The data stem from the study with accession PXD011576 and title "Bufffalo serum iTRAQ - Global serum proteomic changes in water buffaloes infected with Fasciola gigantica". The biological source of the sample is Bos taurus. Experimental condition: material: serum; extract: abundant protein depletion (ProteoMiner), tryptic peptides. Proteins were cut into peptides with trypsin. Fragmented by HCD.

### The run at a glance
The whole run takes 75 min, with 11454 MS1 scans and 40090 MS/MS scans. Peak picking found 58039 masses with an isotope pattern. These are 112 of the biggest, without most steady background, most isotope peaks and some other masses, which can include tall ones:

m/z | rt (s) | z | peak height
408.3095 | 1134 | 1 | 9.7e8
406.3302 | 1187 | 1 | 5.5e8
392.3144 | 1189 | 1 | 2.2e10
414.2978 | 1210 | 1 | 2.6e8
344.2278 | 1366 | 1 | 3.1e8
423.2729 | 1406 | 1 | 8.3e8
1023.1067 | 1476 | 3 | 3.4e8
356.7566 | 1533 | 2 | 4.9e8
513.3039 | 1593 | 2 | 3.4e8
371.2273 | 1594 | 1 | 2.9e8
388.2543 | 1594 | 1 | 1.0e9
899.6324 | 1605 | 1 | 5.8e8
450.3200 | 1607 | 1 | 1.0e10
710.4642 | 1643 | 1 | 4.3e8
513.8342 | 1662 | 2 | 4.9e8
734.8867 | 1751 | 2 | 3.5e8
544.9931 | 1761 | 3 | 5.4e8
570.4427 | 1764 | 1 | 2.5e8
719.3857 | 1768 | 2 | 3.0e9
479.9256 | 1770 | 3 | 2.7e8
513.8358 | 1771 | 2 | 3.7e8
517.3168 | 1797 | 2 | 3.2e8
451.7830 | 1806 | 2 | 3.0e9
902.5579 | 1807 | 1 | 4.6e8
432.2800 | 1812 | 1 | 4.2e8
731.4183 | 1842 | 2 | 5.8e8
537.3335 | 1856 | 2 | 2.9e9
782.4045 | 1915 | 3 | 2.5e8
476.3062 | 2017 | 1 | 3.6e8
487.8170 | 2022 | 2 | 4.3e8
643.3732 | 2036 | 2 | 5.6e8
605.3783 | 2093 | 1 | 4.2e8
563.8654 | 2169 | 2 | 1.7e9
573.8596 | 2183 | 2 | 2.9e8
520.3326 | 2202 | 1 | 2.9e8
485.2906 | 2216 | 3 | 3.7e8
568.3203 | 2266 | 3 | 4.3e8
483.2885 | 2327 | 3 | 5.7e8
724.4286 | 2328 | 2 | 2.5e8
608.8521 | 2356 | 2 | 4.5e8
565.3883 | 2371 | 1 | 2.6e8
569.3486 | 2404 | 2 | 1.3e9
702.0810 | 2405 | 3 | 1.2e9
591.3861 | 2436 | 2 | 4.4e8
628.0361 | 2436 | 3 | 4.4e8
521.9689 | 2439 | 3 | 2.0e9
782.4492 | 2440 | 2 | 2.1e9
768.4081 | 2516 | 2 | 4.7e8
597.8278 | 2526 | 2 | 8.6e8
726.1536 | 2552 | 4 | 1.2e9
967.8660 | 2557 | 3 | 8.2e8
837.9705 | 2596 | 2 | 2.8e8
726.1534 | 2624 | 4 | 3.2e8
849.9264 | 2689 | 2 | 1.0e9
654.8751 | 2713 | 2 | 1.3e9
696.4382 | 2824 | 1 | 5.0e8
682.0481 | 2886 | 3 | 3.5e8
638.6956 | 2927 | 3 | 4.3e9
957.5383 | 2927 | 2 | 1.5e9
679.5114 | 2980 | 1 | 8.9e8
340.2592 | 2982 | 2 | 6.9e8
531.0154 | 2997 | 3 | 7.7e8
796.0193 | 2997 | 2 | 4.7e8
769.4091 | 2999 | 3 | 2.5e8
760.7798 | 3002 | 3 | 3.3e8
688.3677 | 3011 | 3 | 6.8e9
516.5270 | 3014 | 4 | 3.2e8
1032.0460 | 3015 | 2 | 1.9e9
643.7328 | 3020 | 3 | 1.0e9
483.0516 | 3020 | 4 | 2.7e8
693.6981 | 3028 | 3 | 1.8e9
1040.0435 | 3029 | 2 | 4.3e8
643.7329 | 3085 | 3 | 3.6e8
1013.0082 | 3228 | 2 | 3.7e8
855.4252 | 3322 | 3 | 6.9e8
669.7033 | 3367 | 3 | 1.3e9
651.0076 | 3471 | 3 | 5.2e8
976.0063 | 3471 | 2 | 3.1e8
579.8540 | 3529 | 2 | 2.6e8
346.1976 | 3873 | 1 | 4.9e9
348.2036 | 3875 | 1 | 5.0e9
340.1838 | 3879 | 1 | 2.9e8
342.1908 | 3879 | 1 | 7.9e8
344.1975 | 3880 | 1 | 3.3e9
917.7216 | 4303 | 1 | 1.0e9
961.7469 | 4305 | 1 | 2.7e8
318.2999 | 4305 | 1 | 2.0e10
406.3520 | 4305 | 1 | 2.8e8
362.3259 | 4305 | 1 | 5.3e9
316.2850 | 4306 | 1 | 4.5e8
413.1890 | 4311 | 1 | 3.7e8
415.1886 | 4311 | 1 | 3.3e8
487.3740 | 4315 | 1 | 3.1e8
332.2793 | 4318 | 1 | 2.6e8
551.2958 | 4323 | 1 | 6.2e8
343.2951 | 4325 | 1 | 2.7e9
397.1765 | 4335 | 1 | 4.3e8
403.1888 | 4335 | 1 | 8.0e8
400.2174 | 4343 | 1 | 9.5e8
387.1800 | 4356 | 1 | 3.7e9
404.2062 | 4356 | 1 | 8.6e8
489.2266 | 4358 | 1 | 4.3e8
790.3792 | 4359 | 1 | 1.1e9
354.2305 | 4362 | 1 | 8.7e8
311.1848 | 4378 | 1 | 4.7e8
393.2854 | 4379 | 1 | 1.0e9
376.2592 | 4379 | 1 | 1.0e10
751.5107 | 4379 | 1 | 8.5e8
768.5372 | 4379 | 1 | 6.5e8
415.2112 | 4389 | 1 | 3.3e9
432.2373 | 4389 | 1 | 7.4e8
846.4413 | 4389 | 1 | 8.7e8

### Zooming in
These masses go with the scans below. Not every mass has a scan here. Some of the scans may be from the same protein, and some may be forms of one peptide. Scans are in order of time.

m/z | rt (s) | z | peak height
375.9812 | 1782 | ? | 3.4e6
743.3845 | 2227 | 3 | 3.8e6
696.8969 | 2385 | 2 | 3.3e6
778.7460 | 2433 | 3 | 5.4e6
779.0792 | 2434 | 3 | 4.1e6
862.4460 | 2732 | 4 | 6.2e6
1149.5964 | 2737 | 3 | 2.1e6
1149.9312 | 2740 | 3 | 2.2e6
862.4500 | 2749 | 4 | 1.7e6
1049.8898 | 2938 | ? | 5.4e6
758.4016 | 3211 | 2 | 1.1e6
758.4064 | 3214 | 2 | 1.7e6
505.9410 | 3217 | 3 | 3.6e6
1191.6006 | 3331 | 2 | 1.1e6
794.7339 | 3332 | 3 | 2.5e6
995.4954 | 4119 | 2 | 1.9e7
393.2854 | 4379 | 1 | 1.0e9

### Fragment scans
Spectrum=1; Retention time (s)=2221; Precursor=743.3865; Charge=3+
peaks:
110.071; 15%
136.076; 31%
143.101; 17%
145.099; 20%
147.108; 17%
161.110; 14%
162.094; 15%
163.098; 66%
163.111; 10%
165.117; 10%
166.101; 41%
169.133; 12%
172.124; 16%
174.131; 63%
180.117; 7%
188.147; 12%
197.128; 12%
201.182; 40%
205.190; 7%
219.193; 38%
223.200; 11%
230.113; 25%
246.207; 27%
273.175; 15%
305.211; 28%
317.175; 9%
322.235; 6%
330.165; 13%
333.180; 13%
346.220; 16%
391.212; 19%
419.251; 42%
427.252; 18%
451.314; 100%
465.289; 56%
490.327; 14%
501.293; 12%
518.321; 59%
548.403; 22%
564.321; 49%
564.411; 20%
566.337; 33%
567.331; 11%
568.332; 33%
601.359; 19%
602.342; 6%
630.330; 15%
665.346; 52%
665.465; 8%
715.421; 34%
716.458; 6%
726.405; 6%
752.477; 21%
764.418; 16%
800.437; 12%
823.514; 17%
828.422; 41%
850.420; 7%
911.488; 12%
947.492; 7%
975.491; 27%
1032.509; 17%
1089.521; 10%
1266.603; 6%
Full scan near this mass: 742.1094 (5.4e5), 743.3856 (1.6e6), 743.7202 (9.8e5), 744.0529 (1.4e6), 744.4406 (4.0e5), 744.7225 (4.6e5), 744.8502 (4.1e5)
Ion assignments:
136.076 imm(Y)
305.211 tag ion
419.251 b1
451.314 y1
490.327 a2
501.293 b2-17
518.321 b2
564.411 y2
601.359 b3-64
665.346 b3
752.477 y4
764.418 b4-64
823.514 y5
828.422 b4
911.488 b5-64
947.492 a5
975.491 b5
1032.509 b6
1089.521 b7
Call: [iTRAQ8plex]-NVM[Oxidation]YFGGNSDASTIK[iTRAQ8plex] (confident, 99%)
From: Coagulation factor V (F5, Q28107, Bos taurus)

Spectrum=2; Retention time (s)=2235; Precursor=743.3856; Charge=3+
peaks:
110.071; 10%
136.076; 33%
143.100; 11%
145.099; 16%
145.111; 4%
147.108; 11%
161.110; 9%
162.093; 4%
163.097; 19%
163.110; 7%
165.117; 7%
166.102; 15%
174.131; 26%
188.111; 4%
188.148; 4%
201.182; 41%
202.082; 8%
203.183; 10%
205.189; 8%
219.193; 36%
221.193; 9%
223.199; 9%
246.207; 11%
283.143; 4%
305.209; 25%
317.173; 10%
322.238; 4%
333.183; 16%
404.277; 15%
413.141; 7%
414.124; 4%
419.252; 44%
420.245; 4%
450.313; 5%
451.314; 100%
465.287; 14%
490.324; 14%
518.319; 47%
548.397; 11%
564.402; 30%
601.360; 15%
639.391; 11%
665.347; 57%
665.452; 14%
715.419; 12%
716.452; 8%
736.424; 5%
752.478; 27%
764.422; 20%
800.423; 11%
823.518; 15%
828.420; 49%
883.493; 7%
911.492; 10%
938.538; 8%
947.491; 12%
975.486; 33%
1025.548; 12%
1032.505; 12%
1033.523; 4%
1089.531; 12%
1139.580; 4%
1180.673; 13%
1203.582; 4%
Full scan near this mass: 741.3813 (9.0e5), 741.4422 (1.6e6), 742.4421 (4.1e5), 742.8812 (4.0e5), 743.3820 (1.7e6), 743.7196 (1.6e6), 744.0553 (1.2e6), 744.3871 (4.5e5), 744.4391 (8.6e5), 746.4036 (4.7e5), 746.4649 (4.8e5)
Same precursor as scan 1 and at about the same time. Recurring here: that scan's b4, b5, b6, b7, y1, y2, y4 and y5.
Ion assignments:
136.076 imm(Y)
202.082 internal-NS
305.209 tag ion
419.252 b1
451.314 y1
490.324 a2
518.319 b2
564.402 y2
601.360 b3-64
665.347 b3
665.452 y3
752.478 y4
764.422 b4-64
800.423 a4
823.518 y5
828.420 b4
911.492 b5-64
938.538 y6
947.491 a5
975.486 b5
1032.505 b6
1089.531 b7
1139.580 b8-64
1203.582 b8
Call: [iTRAQ8plex]-NVM[Oxidation]YFGGNSDASTIK[iTRAQ8plex] (confident, 99%)
From: Coagulation factor V (F5, Q28107, Bos taurus)

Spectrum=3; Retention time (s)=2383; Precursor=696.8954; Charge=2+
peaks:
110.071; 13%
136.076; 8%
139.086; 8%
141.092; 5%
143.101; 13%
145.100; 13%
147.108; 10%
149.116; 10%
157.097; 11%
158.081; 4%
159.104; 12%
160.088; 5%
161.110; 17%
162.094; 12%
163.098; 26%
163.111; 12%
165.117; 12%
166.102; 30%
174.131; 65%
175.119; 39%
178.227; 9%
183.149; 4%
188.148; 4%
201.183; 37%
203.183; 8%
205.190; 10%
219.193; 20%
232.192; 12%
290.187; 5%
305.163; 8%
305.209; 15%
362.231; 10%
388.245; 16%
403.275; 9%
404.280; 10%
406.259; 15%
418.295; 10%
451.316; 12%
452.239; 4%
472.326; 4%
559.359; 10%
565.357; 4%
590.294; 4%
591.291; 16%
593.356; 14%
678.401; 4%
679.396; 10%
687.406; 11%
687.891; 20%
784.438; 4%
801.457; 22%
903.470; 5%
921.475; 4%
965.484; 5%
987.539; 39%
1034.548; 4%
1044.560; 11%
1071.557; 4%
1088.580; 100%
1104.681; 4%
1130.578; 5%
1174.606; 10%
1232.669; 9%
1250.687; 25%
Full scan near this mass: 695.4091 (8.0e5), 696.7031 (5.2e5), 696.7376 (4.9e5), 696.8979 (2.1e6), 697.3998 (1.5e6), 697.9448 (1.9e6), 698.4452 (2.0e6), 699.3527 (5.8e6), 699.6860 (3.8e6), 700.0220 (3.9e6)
Ion assignments:
175.119 y1
406.259 b1
472.326 y4
559.359 y5
678.401 a3
687.406 y6
687.891 prec-18^2+
784.438 y7-17
801.457 y7
903.470 b5-18
921.475 b5
987.539 y8
1034.548 b6
1088.580 b7-17
Call: [iTRAQ8plex]-TWNQSIALR (confident, 99%)
From: Coagulation factor V (F5, Q28107, Bos taurus)

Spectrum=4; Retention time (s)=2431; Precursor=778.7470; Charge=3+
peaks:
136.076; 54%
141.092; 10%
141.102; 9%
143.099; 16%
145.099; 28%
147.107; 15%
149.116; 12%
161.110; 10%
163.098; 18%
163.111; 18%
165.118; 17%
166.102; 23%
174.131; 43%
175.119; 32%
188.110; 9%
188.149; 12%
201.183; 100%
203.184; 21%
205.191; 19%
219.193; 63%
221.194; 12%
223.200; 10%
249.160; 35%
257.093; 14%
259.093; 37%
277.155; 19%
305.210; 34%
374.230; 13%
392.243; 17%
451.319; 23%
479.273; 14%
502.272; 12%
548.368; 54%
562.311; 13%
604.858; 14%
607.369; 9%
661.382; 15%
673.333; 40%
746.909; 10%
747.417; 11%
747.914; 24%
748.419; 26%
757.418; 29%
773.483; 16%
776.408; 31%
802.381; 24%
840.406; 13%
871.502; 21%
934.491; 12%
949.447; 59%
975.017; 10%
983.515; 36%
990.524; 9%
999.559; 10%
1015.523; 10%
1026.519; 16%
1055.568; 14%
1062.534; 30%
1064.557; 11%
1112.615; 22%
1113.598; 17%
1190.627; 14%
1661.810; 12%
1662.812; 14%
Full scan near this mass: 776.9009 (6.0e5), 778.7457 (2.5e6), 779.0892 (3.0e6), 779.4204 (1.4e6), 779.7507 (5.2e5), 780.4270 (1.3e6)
Ion assignments:
175.119 y1
305.210 tag ion
392.243 b1
479.273 b2
502.272 y4
562.311 b3-64
661.382 b4-64
673.333 y6
747.914 y10^2+
748.419 y10^2+ M+1
757.418 prec-64^3+
776.408 b5-64
802.381 y7
840.406 b5
949.447 y8
1062.534 y9
Call: [iTRAQ8plex]-SSM[Oxidation]VDK[iTRAQ8plex]IFEGNNNVR (confident, 99%)
From: Coagulation factor V (F5, Q28107, Bos taurus)

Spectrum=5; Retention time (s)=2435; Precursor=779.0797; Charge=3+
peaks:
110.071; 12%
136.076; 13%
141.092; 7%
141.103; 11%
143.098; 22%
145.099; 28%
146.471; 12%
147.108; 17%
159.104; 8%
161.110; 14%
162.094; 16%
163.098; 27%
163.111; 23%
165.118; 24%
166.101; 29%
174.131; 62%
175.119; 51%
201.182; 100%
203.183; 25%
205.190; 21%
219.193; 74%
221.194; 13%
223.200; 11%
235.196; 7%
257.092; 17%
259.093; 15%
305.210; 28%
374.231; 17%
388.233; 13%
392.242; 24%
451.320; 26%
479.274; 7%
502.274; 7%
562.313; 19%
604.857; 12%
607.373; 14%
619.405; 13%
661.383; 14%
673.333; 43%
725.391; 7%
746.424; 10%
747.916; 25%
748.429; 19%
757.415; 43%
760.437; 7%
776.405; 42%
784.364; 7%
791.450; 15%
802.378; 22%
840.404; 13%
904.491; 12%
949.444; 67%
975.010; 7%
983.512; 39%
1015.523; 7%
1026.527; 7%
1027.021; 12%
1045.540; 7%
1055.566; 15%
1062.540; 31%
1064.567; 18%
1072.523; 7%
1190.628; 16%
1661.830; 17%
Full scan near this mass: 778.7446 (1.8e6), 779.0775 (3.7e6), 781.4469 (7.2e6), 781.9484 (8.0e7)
Ion assignments:
175.119 y1
305.210 tag ion
388.233 y3
392.242 b1
479.274 b2
502.274 y4
562.313 b3-64
661.383 b4-64
673.333 y6
725.391 b4
747.916 y10^2+
757.415 prec-64^3+
776.405 b5-64
784.364 y7-18
802.378 y7
840.404 b5
949.444 y8
1062.540 y9
Call: [iTRAQ8plex]-SSM[Oxidation]VDK[iTRAQ8plex]IFEGNNNVR as its M+1 isotope (confident, 99%)
From: Coagulation factor V (F5, Q28107, Bos taurus)

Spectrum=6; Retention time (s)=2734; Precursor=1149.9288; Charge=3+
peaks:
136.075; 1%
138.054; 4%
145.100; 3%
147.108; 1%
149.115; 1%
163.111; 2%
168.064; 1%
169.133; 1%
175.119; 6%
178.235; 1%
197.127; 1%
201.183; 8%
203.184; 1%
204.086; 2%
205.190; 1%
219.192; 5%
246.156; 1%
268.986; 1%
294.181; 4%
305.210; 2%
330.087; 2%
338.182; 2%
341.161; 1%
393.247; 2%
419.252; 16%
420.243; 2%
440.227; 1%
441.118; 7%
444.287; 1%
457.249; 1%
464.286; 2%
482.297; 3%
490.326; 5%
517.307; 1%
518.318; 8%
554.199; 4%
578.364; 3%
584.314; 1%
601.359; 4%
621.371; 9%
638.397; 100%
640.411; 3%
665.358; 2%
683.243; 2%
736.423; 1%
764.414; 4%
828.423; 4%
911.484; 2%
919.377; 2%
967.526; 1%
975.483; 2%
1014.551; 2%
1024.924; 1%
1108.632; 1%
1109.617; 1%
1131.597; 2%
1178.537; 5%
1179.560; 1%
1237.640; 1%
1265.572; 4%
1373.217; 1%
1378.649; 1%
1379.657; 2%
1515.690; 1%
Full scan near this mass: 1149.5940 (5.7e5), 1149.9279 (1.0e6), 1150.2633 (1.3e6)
Ion assignments:
136.075 imm(Y)
169.133 internal-PV-28
175.119 y1
197.127 internal-PV
246.156 y2
294.181 internal-PPV
305.210 tag ion
393.247 internal-PPVV
419.252 b1
444.287 y4
464.286 internal-PPVVA
490.326 a2
518.318 b2
601.359 b3-64
621.371 y6-17
638.397 y6
665.358 b3
828.423 b4
975.483 b5
1108.632 y10
1237.640 y11
Call: [iTRAQ8plex]-NVM[Oxidation]YFGGNSDASTIK[iTRAQ8plex]ENQIDPPVVAR as its M+1 isotope (leaning, 80%) or [iTRAQ8plex]-NVM[Oxidation]YFGGN[Deamidated]SDASTIK[iTRAQ8plex]ENQIDPPVVAR (doubtful, 10%)
Either deamidation, or the instrument picked a heavier isotope.
From: Coagulation factor V (F5, Q28107, Bos taurus)

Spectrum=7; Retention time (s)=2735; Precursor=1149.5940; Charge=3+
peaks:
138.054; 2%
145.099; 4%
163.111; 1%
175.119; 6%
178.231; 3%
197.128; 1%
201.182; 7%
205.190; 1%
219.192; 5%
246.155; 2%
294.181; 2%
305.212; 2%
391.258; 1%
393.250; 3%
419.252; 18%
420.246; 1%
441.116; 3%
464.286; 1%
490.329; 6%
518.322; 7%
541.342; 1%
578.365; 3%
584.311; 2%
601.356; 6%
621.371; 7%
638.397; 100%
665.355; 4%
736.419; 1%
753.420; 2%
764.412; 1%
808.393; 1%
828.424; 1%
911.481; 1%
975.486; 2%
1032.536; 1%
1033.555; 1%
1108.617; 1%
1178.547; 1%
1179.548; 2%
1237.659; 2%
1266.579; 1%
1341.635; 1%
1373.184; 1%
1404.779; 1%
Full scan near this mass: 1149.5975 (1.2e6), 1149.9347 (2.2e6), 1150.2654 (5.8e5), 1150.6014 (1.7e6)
Against scan 1, the neutral mass is about 1218.62 Da heavier. The peaks in common include scan 1's b1, b2, b3, b4 and b5.
Ion assignments:
175.119 y1
197.128 internal-PV
246.155 y2
294.181 internal-PPV
305.212 tag ion
391.258 a1
393.250 internal-PPVV
419.252 b1
464.286 internal-PPVVA
490.329 a2
518.322 b2
541.342 y5
601.356 b3-64
621.371 y6-17
638.397 y6
665.355 b3
753.420 y7
828.424 b4
975.486 b5
1108.617 y10
1237.659 y11
1341.635 b10-64
Call: [iTRAQ8plex]-NVM[Oxidation]YFGGNSDASTIK[iTRAQ8plex]ENQIDPPVVAR (fairly confident, 90%)
From: Coagulation factor V (F5, Q28107, Bos taurus)

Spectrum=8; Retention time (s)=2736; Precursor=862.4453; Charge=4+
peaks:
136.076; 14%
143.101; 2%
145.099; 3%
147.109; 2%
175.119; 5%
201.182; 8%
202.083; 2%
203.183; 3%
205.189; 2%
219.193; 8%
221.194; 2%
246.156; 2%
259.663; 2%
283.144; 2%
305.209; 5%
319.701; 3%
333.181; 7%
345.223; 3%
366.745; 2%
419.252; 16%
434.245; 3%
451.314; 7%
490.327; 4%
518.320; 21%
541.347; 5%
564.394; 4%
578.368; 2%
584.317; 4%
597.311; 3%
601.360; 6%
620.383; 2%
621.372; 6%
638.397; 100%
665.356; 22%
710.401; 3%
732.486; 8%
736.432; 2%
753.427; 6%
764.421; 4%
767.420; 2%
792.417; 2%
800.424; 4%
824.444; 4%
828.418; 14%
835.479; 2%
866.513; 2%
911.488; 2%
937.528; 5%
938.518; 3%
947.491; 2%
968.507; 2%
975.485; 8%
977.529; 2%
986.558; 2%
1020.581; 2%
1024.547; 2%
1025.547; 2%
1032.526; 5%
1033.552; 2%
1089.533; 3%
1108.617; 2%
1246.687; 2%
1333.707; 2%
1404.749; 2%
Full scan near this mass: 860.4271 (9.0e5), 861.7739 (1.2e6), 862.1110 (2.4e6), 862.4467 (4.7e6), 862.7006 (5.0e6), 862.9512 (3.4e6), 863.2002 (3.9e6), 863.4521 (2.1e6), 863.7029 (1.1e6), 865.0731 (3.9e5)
Same neutral mass as scan 7, at another charge and at about the same time. Shared peaks include that scan's b4, b5, y1, y2, y5, y6, y7 and y10.
Ion assignments:
136.076 imm(Y)
175.119 y1
202.083 internal-NS
246.156 y2
319.701 y6^2+
345.223 y3
419.252 b1
490.327 a2
518.320 b2
541.347 y5
601.360 b3-64
621.372 y6-17
638.397 y6
665.356 b3
753.427 y7
764.421 b4-64
800.424 a4
828.418 b4
835.479 y12^2+
866.513 y8
911.488 b5-64
947.491 a5
968.507 b6-64
975.485 b5
977.529 y9-17
1032.526 b6
1089.533 b7
1108.617 y10
Call: [iTRAQ8plex]-NVM[Oxidation]YFGGNSDASTIK[iTRAQ8plex]ENQIDPPVVAR (confident, 99%)
From: Coagulation factor V (F5, Q28107, Bos taurus)

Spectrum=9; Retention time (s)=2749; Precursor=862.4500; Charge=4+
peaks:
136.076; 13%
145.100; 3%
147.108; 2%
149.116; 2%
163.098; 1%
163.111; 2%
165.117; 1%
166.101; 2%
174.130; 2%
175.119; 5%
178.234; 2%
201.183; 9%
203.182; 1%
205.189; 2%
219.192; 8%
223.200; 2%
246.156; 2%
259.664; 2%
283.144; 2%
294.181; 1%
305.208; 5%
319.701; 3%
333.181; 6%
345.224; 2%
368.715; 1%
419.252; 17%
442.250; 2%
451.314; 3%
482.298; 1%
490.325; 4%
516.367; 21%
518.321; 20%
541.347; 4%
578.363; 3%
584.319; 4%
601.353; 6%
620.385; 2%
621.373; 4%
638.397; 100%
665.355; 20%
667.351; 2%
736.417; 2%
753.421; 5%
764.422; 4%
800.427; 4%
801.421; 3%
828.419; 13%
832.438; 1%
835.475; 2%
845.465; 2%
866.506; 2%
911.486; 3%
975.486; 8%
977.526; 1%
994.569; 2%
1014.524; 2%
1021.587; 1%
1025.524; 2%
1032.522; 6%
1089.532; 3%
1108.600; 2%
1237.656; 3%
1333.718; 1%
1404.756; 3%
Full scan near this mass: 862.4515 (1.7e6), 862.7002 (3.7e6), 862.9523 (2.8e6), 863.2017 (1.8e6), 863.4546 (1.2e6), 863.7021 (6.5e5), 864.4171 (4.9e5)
The same neutral mass as scan 7, in a different charge state and at about the same time. The peaks in common include scan 7's b5, y1, y2, y5, y6, y7, y10 and y11.
Ion assignments:
136.076 imm(Y)
175.119 y1
246.156 y2
294.181 internal-PPV
319.701 y6^2+
345.224 y3
419.252 b1
490.325 a2
518.321 b2
541.347 y5
621.373 y6-17
638.397 y6
665.355 b3
753.421 y7
764.422 b4-64
800.427 a4
828.419 b4
835.475 y12^2+
866.506 y8
911.486 b5-64
975.486 b5
977.526 y9-17
994.569 y9
1021.587 y16^2+
1032.522 b6
1089.532 b7
1108.600 y10
1237.656 y11
Call: [iTRAQ8plex]-NVM[Oxidation]YFGGNSDASTIK[iTRAQ8plex]ENQIDPPVVAR (confident, 99%)
From: Coagulation factor V (F5, Q28107, Bos taurus)

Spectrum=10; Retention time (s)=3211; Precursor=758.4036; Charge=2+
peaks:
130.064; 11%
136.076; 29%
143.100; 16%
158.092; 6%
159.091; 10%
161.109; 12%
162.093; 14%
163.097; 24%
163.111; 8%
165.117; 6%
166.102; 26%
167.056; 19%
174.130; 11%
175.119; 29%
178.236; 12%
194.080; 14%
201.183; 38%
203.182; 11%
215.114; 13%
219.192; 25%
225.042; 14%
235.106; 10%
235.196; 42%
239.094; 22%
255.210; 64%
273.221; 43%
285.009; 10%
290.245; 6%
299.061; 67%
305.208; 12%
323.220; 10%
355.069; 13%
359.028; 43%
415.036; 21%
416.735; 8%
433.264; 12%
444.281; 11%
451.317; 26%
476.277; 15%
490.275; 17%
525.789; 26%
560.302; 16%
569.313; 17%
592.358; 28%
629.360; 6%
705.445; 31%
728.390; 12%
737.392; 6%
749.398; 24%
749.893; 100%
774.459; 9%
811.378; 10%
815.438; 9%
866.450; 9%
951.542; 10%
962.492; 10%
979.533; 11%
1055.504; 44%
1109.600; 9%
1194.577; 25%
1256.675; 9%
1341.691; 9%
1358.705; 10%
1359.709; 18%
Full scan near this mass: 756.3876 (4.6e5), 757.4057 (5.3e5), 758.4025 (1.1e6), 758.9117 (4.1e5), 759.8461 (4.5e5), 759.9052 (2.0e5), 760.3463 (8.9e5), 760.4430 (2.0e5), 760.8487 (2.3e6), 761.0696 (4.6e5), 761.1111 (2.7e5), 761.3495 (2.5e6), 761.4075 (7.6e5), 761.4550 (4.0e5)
Ion assignments:
158.092 y1-17
159.091 imm(W)
175.119 y1
215.114 y2-17
416.735 b5^2+
490.275 b6^2+
525.789 b7^2+
560.302 b8-18^2+
569.313 b8^2+
629.360 b4-17
749.398 prec-18^2+
749.893 prec-17^2+
815.438 b5-17
951.542 a6
979.533 b6
1055.504 y10
1341.691 b10
Call: [iTRAQ8plex]-RGGAWFASFGR (confident, 99%)
From: NADH dehydrogenase [ubiquinone] flavoprotein 1, mitochondrial (NDUFV1, P25708, Bos taurus)

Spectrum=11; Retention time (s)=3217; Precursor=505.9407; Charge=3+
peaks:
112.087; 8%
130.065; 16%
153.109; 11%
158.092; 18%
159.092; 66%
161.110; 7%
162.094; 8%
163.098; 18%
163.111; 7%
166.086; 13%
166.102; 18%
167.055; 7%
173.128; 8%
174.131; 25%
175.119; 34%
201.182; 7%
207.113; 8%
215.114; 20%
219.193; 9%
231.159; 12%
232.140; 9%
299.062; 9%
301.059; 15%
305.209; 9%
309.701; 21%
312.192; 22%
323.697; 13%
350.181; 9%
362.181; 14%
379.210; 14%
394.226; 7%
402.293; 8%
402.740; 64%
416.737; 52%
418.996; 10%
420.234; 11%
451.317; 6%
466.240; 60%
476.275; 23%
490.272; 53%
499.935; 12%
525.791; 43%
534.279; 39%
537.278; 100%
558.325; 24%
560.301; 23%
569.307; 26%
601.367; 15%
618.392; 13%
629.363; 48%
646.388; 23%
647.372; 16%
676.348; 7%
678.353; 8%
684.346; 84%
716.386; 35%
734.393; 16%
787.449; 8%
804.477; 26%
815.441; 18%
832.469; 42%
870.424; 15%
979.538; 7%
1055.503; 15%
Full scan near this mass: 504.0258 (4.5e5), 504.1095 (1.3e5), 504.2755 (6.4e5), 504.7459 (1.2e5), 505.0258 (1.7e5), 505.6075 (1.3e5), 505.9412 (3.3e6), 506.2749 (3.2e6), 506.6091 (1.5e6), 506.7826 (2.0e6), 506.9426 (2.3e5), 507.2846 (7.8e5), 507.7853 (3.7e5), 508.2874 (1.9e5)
Same neutral mass as scan 10, in a different charge state and at about the same time. Recurring here: scan 10's b5^2+, b6, b6^2+, b7^2+, b8^2+, y1 and y10.
Ion assignments:
112.087 imm(R-17)
158.092 y1-17
159.092 imm(W)
175.119 y1
215.114 y2-17
231.159 b1^2+
232.140 y2
305.209 tag ion
323.697 b4^2+
362.181 y3-17
379.210 y3
416.737 b5^2+
466.240 y4
490.272 b6^2+
499.935 prec-18^3+
525.791 b7^2+
537.278 y5
558.325 b3-17
560.301 b8-18^2+
569.307 b8^2+
618.392 a4
629.363 b4-17
646.388 b4
684.346 y6
804.477 a5
815.441 b5-17
832.469 b5
870.424 y7
979.538 b6
1055.503 y10
Call: [iTRAQ8plex]-RGGAWFASFGR (confident, 99%)
From: NADH dehydrogenase [ubiquinone] flavoprotein 1, mitochondrial (NDUFV1, P25708, Bos taurus)

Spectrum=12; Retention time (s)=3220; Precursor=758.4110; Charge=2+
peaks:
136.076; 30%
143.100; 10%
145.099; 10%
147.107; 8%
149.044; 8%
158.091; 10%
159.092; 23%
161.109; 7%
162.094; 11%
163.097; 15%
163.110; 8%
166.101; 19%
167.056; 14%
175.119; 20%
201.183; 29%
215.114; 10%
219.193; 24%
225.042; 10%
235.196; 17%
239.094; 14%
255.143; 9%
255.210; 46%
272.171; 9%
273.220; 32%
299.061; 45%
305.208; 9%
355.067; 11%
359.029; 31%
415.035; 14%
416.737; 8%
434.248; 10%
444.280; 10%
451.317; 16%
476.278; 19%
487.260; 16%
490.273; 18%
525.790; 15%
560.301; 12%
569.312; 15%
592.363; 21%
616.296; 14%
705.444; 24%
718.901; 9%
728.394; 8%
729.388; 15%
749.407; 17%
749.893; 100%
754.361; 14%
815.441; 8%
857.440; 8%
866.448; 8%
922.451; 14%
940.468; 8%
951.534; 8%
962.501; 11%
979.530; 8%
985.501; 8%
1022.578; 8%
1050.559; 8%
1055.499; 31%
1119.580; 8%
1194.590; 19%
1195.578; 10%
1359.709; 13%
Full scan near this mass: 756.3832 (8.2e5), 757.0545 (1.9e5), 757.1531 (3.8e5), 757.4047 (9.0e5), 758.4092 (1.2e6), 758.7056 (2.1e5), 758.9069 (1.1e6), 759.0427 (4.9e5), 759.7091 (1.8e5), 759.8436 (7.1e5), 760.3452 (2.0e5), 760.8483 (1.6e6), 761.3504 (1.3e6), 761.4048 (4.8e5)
Same neutral mass as scan 11, in a different charge state and at about the same time. The peaks in common include that scan's b5^2+, b6, b6^2+, b7^2+, b8^2+, y1 and y10.
Ion assignments:
158.091 y1-17
159.092 imm(W)
175.119 y1
215.114 y2-17
305.208 tag ion
416.737 b5^2+
490.273 b6^2+
525.790 b7^2+
560.301 b8-18^2+
569.312 b8^2+
749.407 prec-18^2+
749.893 prec-17^2+
815.441 b5-17
962.501 b6-17
979.530 b6
1022.578 a7
1050.559 b7
1055.499 y10
1119.580 b8-18
Call: [iTRAQ8plex]-RGGAWFASFGR (confident, 99%)
From: NADH dehydrogenase [ubiquinone] flavoprotein 1, mitochondrial (NDUFV1, P25708, Bos taurus)

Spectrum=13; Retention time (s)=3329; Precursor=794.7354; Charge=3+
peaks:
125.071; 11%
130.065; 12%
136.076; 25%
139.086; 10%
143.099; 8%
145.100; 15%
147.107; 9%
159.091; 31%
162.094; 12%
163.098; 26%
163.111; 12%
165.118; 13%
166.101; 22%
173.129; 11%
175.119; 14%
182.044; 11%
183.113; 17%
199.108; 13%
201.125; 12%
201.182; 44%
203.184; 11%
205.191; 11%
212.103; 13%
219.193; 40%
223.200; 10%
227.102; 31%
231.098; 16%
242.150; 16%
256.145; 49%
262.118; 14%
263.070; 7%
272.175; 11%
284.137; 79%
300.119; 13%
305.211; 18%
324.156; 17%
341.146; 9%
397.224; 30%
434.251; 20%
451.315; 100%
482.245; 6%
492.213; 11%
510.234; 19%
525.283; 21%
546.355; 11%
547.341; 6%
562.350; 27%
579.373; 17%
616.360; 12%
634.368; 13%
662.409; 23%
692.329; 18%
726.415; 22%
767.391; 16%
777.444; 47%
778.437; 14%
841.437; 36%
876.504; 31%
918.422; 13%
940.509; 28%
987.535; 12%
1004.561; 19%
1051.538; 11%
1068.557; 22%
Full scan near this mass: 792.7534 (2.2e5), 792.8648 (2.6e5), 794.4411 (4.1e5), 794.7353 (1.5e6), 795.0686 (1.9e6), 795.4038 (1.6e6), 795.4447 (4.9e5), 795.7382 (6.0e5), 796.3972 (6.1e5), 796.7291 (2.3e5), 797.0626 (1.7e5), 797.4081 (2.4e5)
Ion assignments:
159.091 imm(W)
173.129 a2
183.113 b2-18
201.125 b2
305.211 tag ion
324.156 internal-PEP
341.146 internal-NPE
397.224 internal-PWI
451.315 y1
492.213 internal-TEFN
510.234 internal-PEPW
525.283 internal-PWIQ
562.350 y2-17
579.373 y2
692.329 b6
726.415 y3
777.444 y4-64
841.437 y4
918.422 b8
940.509 y5
1051.538 y6-17
1068.557 y6
Call: LSTEFNPEPWIQVDM[Oxidation]QK[iTRAQ8plex] (confident, 99%)
From: Coagulation factor V (F5, Q28107, Bos taurus)

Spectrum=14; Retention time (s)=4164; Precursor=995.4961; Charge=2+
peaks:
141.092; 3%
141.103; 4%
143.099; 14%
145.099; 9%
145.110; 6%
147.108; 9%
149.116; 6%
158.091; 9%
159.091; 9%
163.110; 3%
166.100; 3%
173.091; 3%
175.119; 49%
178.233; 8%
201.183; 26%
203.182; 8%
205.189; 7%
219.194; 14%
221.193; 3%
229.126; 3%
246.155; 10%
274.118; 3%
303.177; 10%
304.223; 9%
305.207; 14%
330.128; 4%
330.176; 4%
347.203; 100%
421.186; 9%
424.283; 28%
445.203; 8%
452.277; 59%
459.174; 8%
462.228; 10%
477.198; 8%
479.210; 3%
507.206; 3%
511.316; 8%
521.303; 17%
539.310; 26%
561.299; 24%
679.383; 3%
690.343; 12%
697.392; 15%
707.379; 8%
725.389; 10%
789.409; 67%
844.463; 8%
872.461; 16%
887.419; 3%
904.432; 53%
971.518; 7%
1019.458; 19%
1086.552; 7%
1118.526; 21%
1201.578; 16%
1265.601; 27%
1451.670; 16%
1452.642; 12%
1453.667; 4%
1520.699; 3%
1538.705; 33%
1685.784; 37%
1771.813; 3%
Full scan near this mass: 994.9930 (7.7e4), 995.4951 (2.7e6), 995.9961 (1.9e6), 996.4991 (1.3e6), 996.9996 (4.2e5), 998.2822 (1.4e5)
Ion assignments: no ion series assigned
Call: no reliable match

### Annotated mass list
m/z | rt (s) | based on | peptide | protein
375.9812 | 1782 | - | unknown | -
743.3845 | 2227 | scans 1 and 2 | [iTRAQ8plex]-NVM[Oxidation]YFGGNSDASTIK[iTRAQ8plex] | F5
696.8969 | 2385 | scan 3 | [iTRAQ8plex]-TWNQSIALR | F5
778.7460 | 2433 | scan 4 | [iTRAQ8plex]-SSM[Oxidation]VDK[iTRAQ8plex]IFEGNNNVR | F5
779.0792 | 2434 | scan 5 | [iTRAQ8plex]-SSM[Oxidation]VDK[iTRAQ8plex]IFEGNNNVR as its M+1 isotope | F5
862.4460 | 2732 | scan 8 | [iTRAQ8plex]-NVM[Oxidation]YFGGNSDASTIK[iTRAQ8plex]ENQIDPPVVAR | F5
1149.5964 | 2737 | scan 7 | [iTRAQ8plex]-NVM[Oxidation]YFGGNSDASTIK[iTRAQ8plex]ENQIDPPVVAR | F5
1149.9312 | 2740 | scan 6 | [iTRAQ8plex]-NVM[Oxidation]YFGGNSDASTIK[iTRAQ8plex]ENQIDPPVVAR as its M+1 isotope (uncertain) | F5
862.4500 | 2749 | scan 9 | [iTRAQ8plex]-NVM[Oxidation]YFGGNSDASTIK[iTRAQ8plex]ENQIDPPVVAR | F5
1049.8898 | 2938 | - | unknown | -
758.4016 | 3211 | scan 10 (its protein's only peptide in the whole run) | [iTRAQ8plex]-RGGAWFASFGR | NDUFV1 (rests on one peptide)
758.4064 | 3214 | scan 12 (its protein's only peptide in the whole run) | [iTRAQ8plex]-RGGAWFASFGR | NDUFV1 (rests on one peptide)
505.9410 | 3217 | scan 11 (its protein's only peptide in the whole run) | [iTRAQ8plex]-RGGAWFASFGR | NDUFV1 (rests on one peptide)
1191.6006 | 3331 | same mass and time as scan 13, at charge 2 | LSTEFNPEPWIQVDM[Oxidation]QK[iTRAQ8plex] | F5
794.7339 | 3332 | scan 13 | LSTEFNPEPWIQVDM[Oxidation]QK[iTRAQ8plex] | F5
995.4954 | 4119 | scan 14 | unknown | -
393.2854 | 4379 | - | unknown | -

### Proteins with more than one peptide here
- Scans 1, 2, 3, 4, 5, 6, 7, 8, 9 and 13: 5 peptides of Coagulation factor V (F5, Q28107, Bos taurus). These scans cover residues 1940-1956, 2001-2026, 2158-2172 and 2194-2202 of its 2211 residues.